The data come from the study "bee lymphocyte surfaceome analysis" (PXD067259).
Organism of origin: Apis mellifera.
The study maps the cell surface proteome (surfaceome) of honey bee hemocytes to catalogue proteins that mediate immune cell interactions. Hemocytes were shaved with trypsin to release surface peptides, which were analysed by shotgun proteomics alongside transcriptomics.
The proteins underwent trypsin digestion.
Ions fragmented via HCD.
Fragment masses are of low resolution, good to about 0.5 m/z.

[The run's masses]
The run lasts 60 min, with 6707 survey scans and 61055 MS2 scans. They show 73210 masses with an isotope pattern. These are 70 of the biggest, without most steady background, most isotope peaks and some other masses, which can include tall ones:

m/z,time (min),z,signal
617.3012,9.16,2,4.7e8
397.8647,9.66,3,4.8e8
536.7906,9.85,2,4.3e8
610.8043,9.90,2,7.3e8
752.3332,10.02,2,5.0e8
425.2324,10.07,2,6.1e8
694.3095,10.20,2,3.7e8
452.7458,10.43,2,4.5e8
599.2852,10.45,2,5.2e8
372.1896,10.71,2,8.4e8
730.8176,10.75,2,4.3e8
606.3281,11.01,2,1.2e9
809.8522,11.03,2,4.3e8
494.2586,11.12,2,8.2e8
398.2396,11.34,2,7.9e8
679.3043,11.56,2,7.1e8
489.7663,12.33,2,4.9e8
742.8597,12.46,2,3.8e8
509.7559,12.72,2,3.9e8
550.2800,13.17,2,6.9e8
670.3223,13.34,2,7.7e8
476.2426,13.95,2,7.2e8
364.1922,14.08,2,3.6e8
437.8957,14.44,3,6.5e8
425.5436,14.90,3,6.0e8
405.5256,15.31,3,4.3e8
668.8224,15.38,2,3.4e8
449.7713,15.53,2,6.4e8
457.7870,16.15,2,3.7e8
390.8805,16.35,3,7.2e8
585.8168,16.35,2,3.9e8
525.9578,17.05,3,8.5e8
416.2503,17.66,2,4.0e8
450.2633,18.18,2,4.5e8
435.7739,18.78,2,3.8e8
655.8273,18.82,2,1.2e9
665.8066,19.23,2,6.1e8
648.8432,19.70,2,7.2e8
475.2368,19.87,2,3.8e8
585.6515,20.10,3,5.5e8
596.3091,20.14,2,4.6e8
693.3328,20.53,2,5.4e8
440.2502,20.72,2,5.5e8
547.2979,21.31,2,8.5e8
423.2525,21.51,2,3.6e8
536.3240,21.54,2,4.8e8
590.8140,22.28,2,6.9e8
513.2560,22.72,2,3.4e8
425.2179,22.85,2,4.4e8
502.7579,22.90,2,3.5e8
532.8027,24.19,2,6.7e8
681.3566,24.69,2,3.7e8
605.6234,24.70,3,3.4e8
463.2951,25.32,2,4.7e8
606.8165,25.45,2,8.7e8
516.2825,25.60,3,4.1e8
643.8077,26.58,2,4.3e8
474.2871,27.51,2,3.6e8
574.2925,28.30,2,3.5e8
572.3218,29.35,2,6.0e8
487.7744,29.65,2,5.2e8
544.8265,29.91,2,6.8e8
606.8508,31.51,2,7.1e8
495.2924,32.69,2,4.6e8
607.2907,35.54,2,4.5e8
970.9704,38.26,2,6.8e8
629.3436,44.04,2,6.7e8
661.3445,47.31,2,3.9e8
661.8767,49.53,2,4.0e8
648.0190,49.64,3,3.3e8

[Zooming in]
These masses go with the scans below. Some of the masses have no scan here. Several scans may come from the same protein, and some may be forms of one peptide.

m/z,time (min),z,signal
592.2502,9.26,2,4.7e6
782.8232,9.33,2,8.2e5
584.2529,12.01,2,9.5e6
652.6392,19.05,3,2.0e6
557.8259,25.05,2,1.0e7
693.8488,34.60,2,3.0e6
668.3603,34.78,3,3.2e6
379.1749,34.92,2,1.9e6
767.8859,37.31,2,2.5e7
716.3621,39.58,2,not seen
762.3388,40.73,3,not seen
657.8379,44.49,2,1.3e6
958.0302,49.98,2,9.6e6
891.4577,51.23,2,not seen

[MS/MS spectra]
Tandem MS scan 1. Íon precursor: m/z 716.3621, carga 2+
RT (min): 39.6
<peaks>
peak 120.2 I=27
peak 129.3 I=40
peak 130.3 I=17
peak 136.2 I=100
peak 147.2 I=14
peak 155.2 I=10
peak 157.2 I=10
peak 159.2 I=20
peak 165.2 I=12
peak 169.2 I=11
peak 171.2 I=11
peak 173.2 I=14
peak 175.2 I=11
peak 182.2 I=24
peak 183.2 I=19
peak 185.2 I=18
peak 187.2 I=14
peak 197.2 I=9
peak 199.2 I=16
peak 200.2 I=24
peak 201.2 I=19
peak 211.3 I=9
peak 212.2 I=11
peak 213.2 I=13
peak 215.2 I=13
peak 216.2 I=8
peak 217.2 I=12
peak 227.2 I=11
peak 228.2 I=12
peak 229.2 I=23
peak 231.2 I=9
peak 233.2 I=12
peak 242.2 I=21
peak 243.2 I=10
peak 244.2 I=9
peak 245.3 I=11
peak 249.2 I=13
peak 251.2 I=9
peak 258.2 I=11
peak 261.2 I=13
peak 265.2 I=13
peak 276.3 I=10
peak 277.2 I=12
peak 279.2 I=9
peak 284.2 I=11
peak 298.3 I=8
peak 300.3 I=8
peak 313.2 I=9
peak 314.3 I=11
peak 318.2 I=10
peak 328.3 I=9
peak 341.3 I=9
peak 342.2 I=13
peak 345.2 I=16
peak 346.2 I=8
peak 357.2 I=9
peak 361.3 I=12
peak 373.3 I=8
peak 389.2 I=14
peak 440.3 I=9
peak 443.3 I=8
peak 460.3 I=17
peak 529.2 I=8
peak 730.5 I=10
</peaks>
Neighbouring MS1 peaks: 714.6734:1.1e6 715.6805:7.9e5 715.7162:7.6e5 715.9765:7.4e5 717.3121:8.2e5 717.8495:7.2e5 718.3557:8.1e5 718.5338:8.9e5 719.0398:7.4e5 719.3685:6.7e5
Leading candidate: unassigned

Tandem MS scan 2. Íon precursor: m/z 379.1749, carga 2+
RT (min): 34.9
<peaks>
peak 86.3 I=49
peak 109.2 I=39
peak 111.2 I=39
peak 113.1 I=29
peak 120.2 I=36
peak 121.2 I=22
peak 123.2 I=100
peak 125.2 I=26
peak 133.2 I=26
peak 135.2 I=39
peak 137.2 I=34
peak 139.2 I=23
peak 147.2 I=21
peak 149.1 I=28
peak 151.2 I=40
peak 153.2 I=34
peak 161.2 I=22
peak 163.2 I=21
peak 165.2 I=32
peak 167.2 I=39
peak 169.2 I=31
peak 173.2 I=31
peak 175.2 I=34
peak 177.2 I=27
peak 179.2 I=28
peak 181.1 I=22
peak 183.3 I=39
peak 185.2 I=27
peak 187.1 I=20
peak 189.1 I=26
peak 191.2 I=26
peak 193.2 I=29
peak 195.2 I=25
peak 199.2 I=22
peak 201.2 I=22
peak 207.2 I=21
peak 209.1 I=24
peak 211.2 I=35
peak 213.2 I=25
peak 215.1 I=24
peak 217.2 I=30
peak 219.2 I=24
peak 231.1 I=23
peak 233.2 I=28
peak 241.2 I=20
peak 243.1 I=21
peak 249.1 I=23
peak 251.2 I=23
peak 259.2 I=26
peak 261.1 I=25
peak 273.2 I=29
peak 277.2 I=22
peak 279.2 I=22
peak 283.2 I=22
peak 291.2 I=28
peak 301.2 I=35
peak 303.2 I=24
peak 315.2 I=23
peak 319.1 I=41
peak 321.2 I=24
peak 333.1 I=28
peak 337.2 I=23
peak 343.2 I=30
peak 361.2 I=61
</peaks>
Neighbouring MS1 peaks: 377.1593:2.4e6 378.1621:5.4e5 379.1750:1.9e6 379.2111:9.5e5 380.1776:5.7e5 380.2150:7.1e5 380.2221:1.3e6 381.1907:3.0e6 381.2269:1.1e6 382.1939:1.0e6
Leading candidate: no confident match

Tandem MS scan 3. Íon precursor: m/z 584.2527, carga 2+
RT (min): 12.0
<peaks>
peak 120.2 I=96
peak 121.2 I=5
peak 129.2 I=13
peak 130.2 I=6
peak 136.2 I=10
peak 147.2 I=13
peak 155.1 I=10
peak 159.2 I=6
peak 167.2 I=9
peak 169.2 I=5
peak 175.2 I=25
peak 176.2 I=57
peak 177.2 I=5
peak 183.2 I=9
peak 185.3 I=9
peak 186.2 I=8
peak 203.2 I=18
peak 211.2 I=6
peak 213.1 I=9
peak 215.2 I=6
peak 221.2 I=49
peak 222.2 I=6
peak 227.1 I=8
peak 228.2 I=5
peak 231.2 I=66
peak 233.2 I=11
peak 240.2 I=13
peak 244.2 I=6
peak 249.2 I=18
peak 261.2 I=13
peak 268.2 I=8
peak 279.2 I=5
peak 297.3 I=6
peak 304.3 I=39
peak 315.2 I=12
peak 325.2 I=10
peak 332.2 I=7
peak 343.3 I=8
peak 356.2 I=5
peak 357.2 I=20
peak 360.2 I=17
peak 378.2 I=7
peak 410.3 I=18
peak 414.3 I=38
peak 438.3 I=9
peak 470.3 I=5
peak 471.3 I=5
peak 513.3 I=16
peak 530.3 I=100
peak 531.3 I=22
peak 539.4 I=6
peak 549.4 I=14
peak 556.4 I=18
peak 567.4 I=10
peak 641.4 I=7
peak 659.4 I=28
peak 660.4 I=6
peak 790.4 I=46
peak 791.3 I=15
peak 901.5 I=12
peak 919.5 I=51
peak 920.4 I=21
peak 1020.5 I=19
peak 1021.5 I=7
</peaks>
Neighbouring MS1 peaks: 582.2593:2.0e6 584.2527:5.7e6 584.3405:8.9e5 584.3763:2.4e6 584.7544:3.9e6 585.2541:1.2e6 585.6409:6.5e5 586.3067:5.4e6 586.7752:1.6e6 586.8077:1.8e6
Leading candidate: FTEMEPEER
Match probability: 0.99
Protein: Innexin (724832, A0A7M7LN93)
Annotation: 175.2: y1; 304.3: y2; 530.3: y4; 659.4: y5; 790.4: y6; 919.5: y7; 1020.5: y8; 249.2: b2; 378.2: b3; 513.3: y4-NH3; 641.4: y5-H2O; 231.2: b2-H2O; 360.2: b3-H2O; 221.2: a2; 531.3: y4 M+1; 660.4: y5 M+1; 791.3: y6 M+1; 920.4: y7 M+1; 1021.5: y8 M+1

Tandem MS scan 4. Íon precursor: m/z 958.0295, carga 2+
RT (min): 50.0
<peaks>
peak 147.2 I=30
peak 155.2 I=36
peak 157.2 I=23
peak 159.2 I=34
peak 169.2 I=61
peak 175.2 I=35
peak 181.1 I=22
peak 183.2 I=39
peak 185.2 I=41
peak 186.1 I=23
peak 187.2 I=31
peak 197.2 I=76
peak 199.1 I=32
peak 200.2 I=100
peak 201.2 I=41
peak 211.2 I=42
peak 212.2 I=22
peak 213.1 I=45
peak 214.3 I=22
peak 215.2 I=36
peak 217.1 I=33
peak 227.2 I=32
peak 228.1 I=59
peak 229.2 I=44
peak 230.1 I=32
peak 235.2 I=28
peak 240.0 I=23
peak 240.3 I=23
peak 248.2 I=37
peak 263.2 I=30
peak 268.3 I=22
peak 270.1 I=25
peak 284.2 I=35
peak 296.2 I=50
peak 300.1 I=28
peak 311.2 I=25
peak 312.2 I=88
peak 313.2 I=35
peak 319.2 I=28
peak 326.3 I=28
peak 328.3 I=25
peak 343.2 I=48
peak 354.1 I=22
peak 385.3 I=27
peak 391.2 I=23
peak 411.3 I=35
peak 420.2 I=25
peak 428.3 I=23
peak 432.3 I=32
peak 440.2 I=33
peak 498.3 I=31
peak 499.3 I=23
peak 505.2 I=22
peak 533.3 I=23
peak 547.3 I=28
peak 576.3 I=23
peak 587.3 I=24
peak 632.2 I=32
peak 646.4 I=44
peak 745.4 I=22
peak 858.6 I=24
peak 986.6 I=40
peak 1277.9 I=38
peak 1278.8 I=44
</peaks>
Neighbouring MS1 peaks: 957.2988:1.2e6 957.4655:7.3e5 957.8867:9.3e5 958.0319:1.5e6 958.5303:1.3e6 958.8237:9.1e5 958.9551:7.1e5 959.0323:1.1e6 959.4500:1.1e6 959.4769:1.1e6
Leading candidate: NIDPVVYQQLVVDLATK
Match probability: 0.99
Protein: Innexin (724832, A0A7M7LN93)
Annotation: 147.2: y1; 248.2: y2; 319.2: y3; 432.3: y4; 547.3: y5; 646.4: y6; 745.4: y7; 858.6: y8; 986.6: y9; 1277.9: y11; 228.1: b2; 343.2: b3; 440.2: b4; 211.2: b2-NH3; 326.3: b3-NH3; 200.2: a2

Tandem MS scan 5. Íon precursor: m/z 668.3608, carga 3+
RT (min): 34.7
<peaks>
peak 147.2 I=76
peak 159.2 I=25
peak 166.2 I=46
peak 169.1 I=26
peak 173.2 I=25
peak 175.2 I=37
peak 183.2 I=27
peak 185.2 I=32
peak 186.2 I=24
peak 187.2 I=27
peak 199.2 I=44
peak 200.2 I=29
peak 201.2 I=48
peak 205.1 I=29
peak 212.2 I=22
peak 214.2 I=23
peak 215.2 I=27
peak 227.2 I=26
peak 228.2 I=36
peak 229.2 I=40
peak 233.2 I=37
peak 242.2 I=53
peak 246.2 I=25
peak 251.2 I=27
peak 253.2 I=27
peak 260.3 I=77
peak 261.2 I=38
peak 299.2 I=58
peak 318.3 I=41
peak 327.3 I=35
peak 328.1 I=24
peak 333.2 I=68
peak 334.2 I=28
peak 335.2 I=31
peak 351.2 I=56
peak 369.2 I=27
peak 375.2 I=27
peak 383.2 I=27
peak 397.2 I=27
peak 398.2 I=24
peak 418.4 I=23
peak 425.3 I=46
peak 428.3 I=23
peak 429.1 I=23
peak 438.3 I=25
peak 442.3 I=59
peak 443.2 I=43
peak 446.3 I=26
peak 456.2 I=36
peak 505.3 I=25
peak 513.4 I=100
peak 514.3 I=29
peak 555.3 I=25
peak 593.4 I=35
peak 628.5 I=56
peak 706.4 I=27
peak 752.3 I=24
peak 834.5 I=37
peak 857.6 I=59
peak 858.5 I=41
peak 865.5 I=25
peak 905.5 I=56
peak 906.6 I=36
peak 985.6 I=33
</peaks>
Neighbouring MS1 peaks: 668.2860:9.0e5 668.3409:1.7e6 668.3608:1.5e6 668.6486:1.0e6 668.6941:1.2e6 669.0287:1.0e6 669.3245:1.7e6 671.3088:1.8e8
Leading candidate: VEHGGLLQALQTQDAPVAR
Match probability: 0.99
Protein: Kinesin light chain (LOC726991, A0A7M7SQI4)
Annotation: 175.2: y1; 246.2: y2; 173.2: y3(2+); 442.3: y4; 513.4: y5; 628.5: y6; 857.6: y8; 985.6: y9; 229.2: b2; 212.2: b4(2+); 593.4: b6; 706.4: b7; 834.5: b8; 905.5: b9; 228.2: y2-H2O; 327.3: y3-H2O; 201.2: a2; 514.3: y5 M+1; 858.5: y8 M+1; 906.6: b9 M+1

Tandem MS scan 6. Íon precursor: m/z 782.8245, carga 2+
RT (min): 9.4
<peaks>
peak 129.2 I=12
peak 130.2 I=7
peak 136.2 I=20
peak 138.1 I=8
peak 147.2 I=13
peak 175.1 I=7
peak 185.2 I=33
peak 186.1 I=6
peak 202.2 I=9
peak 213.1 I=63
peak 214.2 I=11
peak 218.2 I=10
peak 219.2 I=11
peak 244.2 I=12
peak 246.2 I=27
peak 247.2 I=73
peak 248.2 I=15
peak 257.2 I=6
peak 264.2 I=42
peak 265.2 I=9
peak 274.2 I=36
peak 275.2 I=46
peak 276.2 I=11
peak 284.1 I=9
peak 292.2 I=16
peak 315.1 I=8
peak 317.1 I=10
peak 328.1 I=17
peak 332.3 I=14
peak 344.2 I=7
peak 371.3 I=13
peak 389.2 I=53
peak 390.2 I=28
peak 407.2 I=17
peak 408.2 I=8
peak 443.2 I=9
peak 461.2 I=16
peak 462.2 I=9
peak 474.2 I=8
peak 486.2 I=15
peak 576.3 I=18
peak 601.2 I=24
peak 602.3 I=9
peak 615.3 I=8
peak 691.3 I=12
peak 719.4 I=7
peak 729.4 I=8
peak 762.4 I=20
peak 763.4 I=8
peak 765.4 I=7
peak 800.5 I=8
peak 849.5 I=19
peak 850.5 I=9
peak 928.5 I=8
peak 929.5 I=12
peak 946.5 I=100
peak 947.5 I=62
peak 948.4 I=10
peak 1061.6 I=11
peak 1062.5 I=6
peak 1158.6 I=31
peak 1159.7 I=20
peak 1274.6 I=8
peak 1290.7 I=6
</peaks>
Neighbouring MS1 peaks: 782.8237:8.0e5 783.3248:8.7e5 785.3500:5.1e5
Leading candidate: QYDPDPSADDENAK
Match probability: 0.99
Protein: Kinesin light chain (LOC726991, A0A7M7SQI4)
Annotation: 147.2: y1; 218.2: y2; 332.3: y3; 461.2: y4; 576.3: y5; 691.3: y6; 762.4: y7; 849.5: y8; 946.5: y9; 1061.6: y10; 1158.6: y11; 292.2: b2; 407.2: b3; 129.2: y1-H2O; 315.1: y3-NH3; 928.5: y9-H2O; 929.5: y9-NH3; 274.2: b2-H2O; 275.2: b2-NH3; 389.2: b3-H2O; 486.2: b4-H2O; 601.2: b5-H2O; 264.2: a2; 136.2: Imm-Y; 763.4: y7 M+1; 850.5: y8 M+1; 947.5: y9 M+1; 1062.5: y10 M+1; 1159.7: y11 M+1

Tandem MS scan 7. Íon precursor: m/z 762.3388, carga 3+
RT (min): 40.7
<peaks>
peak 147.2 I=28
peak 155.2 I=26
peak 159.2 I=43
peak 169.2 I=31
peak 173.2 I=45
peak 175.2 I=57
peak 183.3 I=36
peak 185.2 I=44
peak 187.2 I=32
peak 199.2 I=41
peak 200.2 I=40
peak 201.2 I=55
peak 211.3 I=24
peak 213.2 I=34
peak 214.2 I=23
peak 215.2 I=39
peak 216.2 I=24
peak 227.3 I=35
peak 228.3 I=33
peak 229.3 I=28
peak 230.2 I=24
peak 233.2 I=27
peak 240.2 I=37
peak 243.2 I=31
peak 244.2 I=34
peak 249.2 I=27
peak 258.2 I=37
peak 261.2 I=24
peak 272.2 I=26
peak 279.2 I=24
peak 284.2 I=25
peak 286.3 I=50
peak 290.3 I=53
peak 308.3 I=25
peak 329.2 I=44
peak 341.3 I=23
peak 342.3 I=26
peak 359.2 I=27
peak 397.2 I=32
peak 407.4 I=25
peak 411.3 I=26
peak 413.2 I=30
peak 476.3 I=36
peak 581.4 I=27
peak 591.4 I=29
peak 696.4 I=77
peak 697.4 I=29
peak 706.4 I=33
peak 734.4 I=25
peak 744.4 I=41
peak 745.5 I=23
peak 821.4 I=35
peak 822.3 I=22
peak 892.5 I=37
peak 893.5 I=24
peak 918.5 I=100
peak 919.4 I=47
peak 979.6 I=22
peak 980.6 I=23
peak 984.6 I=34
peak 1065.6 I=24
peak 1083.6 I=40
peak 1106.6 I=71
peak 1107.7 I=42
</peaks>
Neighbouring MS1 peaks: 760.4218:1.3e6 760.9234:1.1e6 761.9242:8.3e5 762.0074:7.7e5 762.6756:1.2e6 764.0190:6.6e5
Leading candidate: DRPPDDPVVDLFPDDDADDR as its M+1 isotope
Match probability: 0.99
Protein: Kinesin light chain (LOC726991, A0A7M7SQI4)
Annotation: 175.2: y1; 290.3: y2; 476.3: y4; 591.4: y5; 706.4: y6; 821.4: y7; 411.3: y7(2+); 918.5: y8; 1065.6: y9; 272.2: b2; 185.2: b3(2+); 581.4: b5; 696.4: b6; 397.2: b7(2+); 892.5: b8; 1106.6: b10; 244.2: a2; 341.3: a3; 697.4: b6 M+1; 822.3: y7 M+1; 893.5: b8 M+1; 919.4: y8 M+1; 1107.7: b10 M+1

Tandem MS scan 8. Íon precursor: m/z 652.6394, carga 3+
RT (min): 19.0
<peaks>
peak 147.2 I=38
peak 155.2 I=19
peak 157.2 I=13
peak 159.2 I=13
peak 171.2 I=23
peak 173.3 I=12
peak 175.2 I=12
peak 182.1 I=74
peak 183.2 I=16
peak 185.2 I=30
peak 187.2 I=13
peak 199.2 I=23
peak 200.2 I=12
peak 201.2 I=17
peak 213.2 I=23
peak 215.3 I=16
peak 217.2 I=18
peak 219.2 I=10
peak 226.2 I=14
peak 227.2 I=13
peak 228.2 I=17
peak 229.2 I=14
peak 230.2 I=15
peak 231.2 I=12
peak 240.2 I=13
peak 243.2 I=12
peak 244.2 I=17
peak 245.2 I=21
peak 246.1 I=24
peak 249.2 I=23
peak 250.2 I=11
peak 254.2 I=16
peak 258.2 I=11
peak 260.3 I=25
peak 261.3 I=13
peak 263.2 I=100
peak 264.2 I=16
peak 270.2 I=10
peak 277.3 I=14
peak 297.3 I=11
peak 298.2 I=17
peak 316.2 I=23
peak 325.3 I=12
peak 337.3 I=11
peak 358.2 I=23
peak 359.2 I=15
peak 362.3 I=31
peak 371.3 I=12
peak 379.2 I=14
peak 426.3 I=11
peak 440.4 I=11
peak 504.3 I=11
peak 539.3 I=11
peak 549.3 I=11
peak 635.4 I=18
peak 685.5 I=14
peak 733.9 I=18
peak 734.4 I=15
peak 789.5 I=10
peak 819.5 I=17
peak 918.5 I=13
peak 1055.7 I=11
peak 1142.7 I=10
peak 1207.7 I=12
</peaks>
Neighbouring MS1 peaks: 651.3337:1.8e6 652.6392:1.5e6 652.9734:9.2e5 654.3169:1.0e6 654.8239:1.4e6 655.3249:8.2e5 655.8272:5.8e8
Leading candidate: DM(ox)VQPGVASHVEGEDEIK
Match probability: 0.99
Protein: Innexin (724832, A0A7M7LN93)
Annotation: 147.2: y1; 260.3: y2; 504.3: y4; 819.5: y7; 918.5: y8; 1055.7: y9; 1142.7: y10; 685.5: y13(2+); 733.9: y14(2+); 263.2: b2; 362.3: b3; 371.3: y3-H2O; 245.2: b2-H2O

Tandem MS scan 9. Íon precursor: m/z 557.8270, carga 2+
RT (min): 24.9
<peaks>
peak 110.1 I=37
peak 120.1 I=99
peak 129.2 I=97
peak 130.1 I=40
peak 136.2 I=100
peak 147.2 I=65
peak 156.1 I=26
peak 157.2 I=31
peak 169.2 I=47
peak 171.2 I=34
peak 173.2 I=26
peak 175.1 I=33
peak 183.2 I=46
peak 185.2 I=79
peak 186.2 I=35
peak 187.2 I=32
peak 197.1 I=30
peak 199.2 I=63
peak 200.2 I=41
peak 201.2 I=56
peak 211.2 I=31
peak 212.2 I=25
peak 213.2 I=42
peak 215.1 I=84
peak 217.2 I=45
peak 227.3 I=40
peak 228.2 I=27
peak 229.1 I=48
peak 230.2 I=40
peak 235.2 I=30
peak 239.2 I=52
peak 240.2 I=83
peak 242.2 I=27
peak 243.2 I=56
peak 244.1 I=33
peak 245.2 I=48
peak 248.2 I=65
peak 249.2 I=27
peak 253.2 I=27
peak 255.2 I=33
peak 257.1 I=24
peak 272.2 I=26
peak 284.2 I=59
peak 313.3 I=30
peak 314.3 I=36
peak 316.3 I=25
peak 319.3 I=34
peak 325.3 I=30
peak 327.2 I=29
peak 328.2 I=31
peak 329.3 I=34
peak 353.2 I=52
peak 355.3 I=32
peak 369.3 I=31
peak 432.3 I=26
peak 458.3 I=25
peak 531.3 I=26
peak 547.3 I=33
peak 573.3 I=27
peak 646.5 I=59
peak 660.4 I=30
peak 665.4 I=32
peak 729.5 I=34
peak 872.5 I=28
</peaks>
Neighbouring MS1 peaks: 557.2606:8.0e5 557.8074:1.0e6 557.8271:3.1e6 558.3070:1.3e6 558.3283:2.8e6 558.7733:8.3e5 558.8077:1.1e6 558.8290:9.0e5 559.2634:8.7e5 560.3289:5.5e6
Compared with scan 4, the neutral mass is about 800.40 Da lighter. Shared peaks include that scan's y1, y2, y3, y4, y5 and y6.
Leading candidate: QQLVVDLATK
Match probability: 0.99
Protein: Innexin (724832, A0A7M7LN93)
Annotation: 147.2: y1; 248.2: y2; 319.3: y3; 432.3: y4; 547.3: y5; 646.5: y6; 257.1: b2; 129.2: y1-H2O; 239.2: b2-H2O; 240.2: b2-NH3; 229.1: a2

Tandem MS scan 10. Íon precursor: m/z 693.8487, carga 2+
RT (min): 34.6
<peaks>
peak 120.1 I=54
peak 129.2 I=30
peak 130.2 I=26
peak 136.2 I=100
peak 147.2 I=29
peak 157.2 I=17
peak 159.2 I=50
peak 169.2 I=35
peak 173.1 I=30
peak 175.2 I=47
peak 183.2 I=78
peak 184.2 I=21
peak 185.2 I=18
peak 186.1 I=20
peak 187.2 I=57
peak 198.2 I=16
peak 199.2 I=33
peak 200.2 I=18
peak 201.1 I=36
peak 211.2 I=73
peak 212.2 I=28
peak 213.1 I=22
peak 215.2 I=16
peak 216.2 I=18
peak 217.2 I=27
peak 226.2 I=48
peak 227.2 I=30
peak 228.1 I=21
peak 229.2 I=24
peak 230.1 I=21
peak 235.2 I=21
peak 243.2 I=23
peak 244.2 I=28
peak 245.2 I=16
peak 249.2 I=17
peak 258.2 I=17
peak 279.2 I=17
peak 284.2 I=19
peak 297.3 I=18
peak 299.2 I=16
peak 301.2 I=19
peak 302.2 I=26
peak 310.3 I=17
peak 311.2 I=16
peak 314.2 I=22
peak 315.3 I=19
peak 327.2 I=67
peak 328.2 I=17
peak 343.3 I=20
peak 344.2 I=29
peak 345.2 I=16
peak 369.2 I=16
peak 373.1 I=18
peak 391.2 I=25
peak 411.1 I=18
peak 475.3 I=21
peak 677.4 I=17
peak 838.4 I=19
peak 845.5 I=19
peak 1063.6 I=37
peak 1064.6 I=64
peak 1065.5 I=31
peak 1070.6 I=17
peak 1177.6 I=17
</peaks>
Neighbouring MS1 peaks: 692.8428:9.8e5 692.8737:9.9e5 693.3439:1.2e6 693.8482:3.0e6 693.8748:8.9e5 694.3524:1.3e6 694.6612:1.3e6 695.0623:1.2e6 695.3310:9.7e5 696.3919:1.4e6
Leading candidate: IPLPESPFDSER
Match probability: 0.90
Protein: Protein MAK10 homolog (725320, A0A7M7GZ16)
Annotation: 175.2: y1; 391.2: y3; 1063.6: y9; 211.2: b2; 157.2: y1-H2O; 183.2: a2; 120.1: Imm-F

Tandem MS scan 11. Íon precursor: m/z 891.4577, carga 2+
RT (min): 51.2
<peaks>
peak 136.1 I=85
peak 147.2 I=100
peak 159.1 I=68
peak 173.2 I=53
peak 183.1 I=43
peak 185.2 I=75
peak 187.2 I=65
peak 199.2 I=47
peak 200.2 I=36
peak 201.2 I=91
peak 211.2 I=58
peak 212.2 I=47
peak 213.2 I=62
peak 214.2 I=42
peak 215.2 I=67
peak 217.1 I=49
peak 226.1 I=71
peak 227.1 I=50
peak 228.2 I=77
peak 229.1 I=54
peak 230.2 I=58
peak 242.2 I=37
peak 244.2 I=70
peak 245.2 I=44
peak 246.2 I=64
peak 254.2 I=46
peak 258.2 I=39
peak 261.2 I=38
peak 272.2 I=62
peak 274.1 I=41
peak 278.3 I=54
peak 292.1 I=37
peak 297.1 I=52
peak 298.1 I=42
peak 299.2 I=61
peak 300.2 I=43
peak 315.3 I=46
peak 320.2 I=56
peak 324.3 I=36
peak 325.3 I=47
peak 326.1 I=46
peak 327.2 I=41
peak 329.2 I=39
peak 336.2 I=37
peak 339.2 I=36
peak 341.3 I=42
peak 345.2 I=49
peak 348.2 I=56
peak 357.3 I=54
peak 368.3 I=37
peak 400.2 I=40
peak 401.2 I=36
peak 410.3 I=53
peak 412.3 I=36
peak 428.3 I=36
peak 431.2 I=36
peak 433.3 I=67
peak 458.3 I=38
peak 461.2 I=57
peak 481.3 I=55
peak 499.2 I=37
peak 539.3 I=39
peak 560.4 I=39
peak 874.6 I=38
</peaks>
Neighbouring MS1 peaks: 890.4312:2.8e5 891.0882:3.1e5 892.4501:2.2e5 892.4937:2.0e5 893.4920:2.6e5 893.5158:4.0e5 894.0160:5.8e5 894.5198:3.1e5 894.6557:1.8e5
Leading candidate: no reliable match

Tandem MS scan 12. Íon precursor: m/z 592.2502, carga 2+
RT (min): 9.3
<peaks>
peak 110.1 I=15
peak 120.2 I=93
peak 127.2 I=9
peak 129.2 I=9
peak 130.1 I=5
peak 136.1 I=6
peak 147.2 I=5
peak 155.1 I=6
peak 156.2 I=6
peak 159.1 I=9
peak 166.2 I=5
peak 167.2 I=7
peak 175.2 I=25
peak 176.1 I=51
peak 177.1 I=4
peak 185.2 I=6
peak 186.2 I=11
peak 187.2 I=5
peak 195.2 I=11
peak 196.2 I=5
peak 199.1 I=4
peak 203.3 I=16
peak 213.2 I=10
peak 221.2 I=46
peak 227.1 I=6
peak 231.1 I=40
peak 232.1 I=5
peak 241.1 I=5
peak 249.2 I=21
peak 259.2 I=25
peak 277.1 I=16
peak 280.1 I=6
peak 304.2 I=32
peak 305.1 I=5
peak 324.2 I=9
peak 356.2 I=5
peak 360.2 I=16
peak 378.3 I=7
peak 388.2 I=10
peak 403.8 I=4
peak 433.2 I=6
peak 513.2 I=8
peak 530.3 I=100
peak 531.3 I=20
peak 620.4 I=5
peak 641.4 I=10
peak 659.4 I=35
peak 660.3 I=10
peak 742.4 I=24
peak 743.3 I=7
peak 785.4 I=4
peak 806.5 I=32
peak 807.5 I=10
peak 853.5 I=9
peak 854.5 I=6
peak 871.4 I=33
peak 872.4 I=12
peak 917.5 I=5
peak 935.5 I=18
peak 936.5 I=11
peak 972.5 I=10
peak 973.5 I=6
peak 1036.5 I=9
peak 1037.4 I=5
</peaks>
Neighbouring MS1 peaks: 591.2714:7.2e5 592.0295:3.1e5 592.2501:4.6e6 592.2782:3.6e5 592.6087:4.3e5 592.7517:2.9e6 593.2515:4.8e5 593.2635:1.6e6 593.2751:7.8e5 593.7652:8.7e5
Relative to scan 3, the neutral mass is about 15.99 Da heavier. The peaks in common include scan 3's b2, b3, y1, y2, y4 and y5. Moved by the same mass: that scan's y6 to 806.5, y7 to 935.5, y8 to 1036.5.
Leading candidate: FTEM(ox)EPEER
Match probability: 0.99
Protein: Innexin (724832, A0A7M7LN93)
Annotation: 175.2: y1; 304.2: y2; 433.2: y3; 530.3: y4; 659.4: y5; 806.5: y6; 403.8: y6(2+); 935.5: y7; 1036.5: y8; 249.2: b2; 378.3: b3; 513.2: y4-NH3; 641.4: y5-H2O; 917.5: y7-H2O; 231.1: b2-H2O; 360.2: b3-H2O; 221.2: a2; 531.3: y4 M+1; 660.3: y5 M+1; 807.5: y6 M+1; 936.5: y7 M+1; 1037.4: y8 M+1

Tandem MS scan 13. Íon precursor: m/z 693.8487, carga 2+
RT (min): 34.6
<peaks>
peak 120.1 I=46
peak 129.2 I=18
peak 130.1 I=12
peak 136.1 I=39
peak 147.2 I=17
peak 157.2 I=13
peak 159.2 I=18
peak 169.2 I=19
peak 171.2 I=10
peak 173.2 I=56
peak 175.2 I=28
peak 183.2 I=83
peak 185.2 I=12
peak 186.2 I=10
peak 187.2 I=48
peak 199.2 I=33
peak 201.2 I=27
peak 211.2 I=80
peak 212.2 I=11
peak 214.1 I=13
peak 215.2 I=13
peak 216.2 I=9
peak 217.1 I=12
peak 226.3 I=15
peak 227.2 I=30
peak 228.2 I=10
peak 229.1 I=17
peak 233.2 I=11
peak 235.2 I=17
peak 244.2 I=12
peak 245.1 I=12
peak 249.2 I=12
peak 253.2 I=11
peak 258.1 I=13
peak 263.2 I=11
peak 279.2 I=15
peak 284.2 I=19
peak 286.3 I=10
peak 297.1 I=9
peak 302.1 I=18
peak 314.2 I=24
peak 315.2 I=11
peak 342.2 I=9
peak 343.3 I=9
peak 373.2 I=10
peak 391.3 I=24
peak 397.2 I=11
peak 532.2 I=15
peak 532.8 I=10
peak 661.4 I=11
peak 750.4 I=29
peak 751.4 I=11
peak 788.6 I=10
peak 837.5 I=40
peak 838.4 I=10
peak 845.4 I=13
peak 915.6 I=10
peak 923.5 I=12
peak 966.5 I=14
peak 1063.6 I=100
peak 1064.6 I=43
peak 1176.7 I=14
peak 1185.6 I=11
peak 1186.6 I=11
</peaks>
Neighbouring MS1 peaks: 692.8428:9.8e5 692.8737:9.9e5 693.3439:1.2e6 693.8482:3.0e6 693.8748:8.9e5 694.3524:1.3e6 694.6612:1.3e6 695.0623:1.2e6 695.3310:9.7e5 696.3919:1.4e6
Same precursor as scan 10 and at about the same time. Shared peaks include that scan's b2, y1, y3 and y9.
Leading candidate: IPLPESPFDSER
Match probability: 0.99
Protein: Protein MAK10 homolog (725320, A0A7M7GZ16)
Annotation: 175.2: y1; 391.3: y3; 750.4: y6; 837.5: y7; 966.5: y8; 1063.6: y9; 1176.7: y10; 211.2: b2; 157.2: y1-H2O; 286.3: y2-H2O; 373.2: y3-H2O; 183.2: a2; 120.1: Imm-F; 751.4: y6 M+1; 838.4: y7 M+1; 1064.6: y9 M+1

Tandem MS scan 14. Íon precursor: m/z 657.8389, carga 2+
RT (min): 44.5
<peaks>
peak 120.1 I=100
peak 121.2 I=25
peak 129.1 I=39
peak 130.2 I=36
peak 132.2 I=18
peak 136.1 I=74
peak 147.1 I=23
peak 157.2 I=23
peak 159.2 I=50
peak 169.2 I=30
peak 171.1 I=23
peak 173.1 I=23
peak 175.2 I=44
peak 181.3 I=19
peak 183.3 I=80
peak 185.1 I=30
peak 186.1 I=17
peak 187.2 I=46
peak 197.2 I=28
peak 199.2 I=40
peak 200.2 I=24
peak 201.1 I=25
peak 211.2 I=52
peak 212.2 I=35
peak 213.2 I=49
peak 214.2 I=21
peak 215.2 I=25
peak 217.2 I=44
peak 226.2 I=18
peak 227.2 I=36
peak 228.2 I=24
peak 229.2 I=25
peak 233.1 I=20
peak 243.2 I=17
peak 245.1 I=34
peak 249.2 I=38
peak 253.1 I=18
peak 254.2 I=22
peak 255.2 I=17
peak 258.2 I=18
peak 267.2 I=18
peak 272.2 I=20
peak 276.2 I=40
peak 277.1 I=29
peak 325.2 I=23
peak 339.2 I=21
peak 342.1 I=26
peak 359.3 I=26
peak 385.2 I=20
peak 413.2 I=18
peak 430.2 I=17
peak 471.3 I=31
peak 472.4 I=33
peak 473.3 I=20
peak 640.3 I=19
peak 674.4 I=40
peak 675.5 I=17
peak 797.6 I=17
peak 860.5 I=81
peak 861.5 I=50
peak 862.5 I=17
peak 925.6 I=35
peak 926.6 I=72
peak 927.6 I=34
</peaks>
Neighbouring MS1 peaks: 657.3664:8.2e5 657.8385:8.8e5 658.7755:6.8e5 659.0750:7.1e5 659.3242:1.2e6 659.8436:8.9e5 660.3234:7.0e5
Leading candidate: DEPLWSDIALR
Match probability: 0.95
Protein: Mitochondrial carrier homolog 2 isoform X1 (726264, A0A7M7H2G8)
Annotation: 175.2: y1; 359.3: y3; 472.4: y4; 674.4: y6; 860.5: y7; 245.1: b2; 342.1: b3; 157.2: y1-H2O; 217.2: a2; 159.2: Imm-W; 675.5: y6 M+1; 861.5: y7 M+1

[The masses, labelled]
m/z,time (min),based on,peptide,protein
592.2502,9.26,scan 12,FTEM(ox)EPEER,Innexin (A0A7M7LN93)
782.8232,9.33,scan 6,QYDPDPSADDENAK,Kinesin light chain (A0A7M7SQI4)
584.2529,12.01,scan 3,FTEMEPEER,Innexin (A0A7M7LN93)
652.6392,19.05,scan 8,DM(ox)VQPGVASHVEGEDEIK,Innexin (A0A7M7LN93)
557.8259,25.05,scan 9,QQLVVDLATK,Innexin (A0A7M7LN93)
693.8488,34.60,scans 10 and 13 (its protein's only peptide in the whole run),IPLPESPFDSER,Protein MAK10 homolog (A0A7M7GZ16) (rests on one peptide)
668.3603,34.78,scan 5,VEHGGLLQALQTQDAPVAR,Kinesin light chain (A0A7M7SQI4)
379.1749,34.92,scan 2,unknown,-
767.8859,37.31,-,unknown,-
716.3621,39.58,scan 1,unknown,-
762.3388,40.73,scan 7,DRPPDDPVVDLFPDDDADDR as its M+1 isotope,Kinesin light chain (A0A7M7SQI4)
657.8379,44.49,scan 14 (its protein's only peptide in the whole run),DEPLWSDIALR,Mitochondrial carrier homolog 2 isoform X1 (A0A7M7H2G8) (rests on one peptide)
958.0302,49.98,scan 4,NIDPVVYQQLVVDLATK,Innexin (A0A7M7LN93)
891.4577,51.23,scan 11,unknown,-

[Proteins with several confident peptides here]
- Scans 3, 4, 8, 9 and 12: 4 peptides of Innexin (724832, A0A7M7LN93). These scans cover residues 86-103, 215-223 and 335-351 of its 358 residues.
- Scans 5, 6 and 7: 3 peptides of Kinesin light chain (LOC726991, A0A7M7SQI4). These scans cover residues 48-66 and 156-189 of its 580 residues.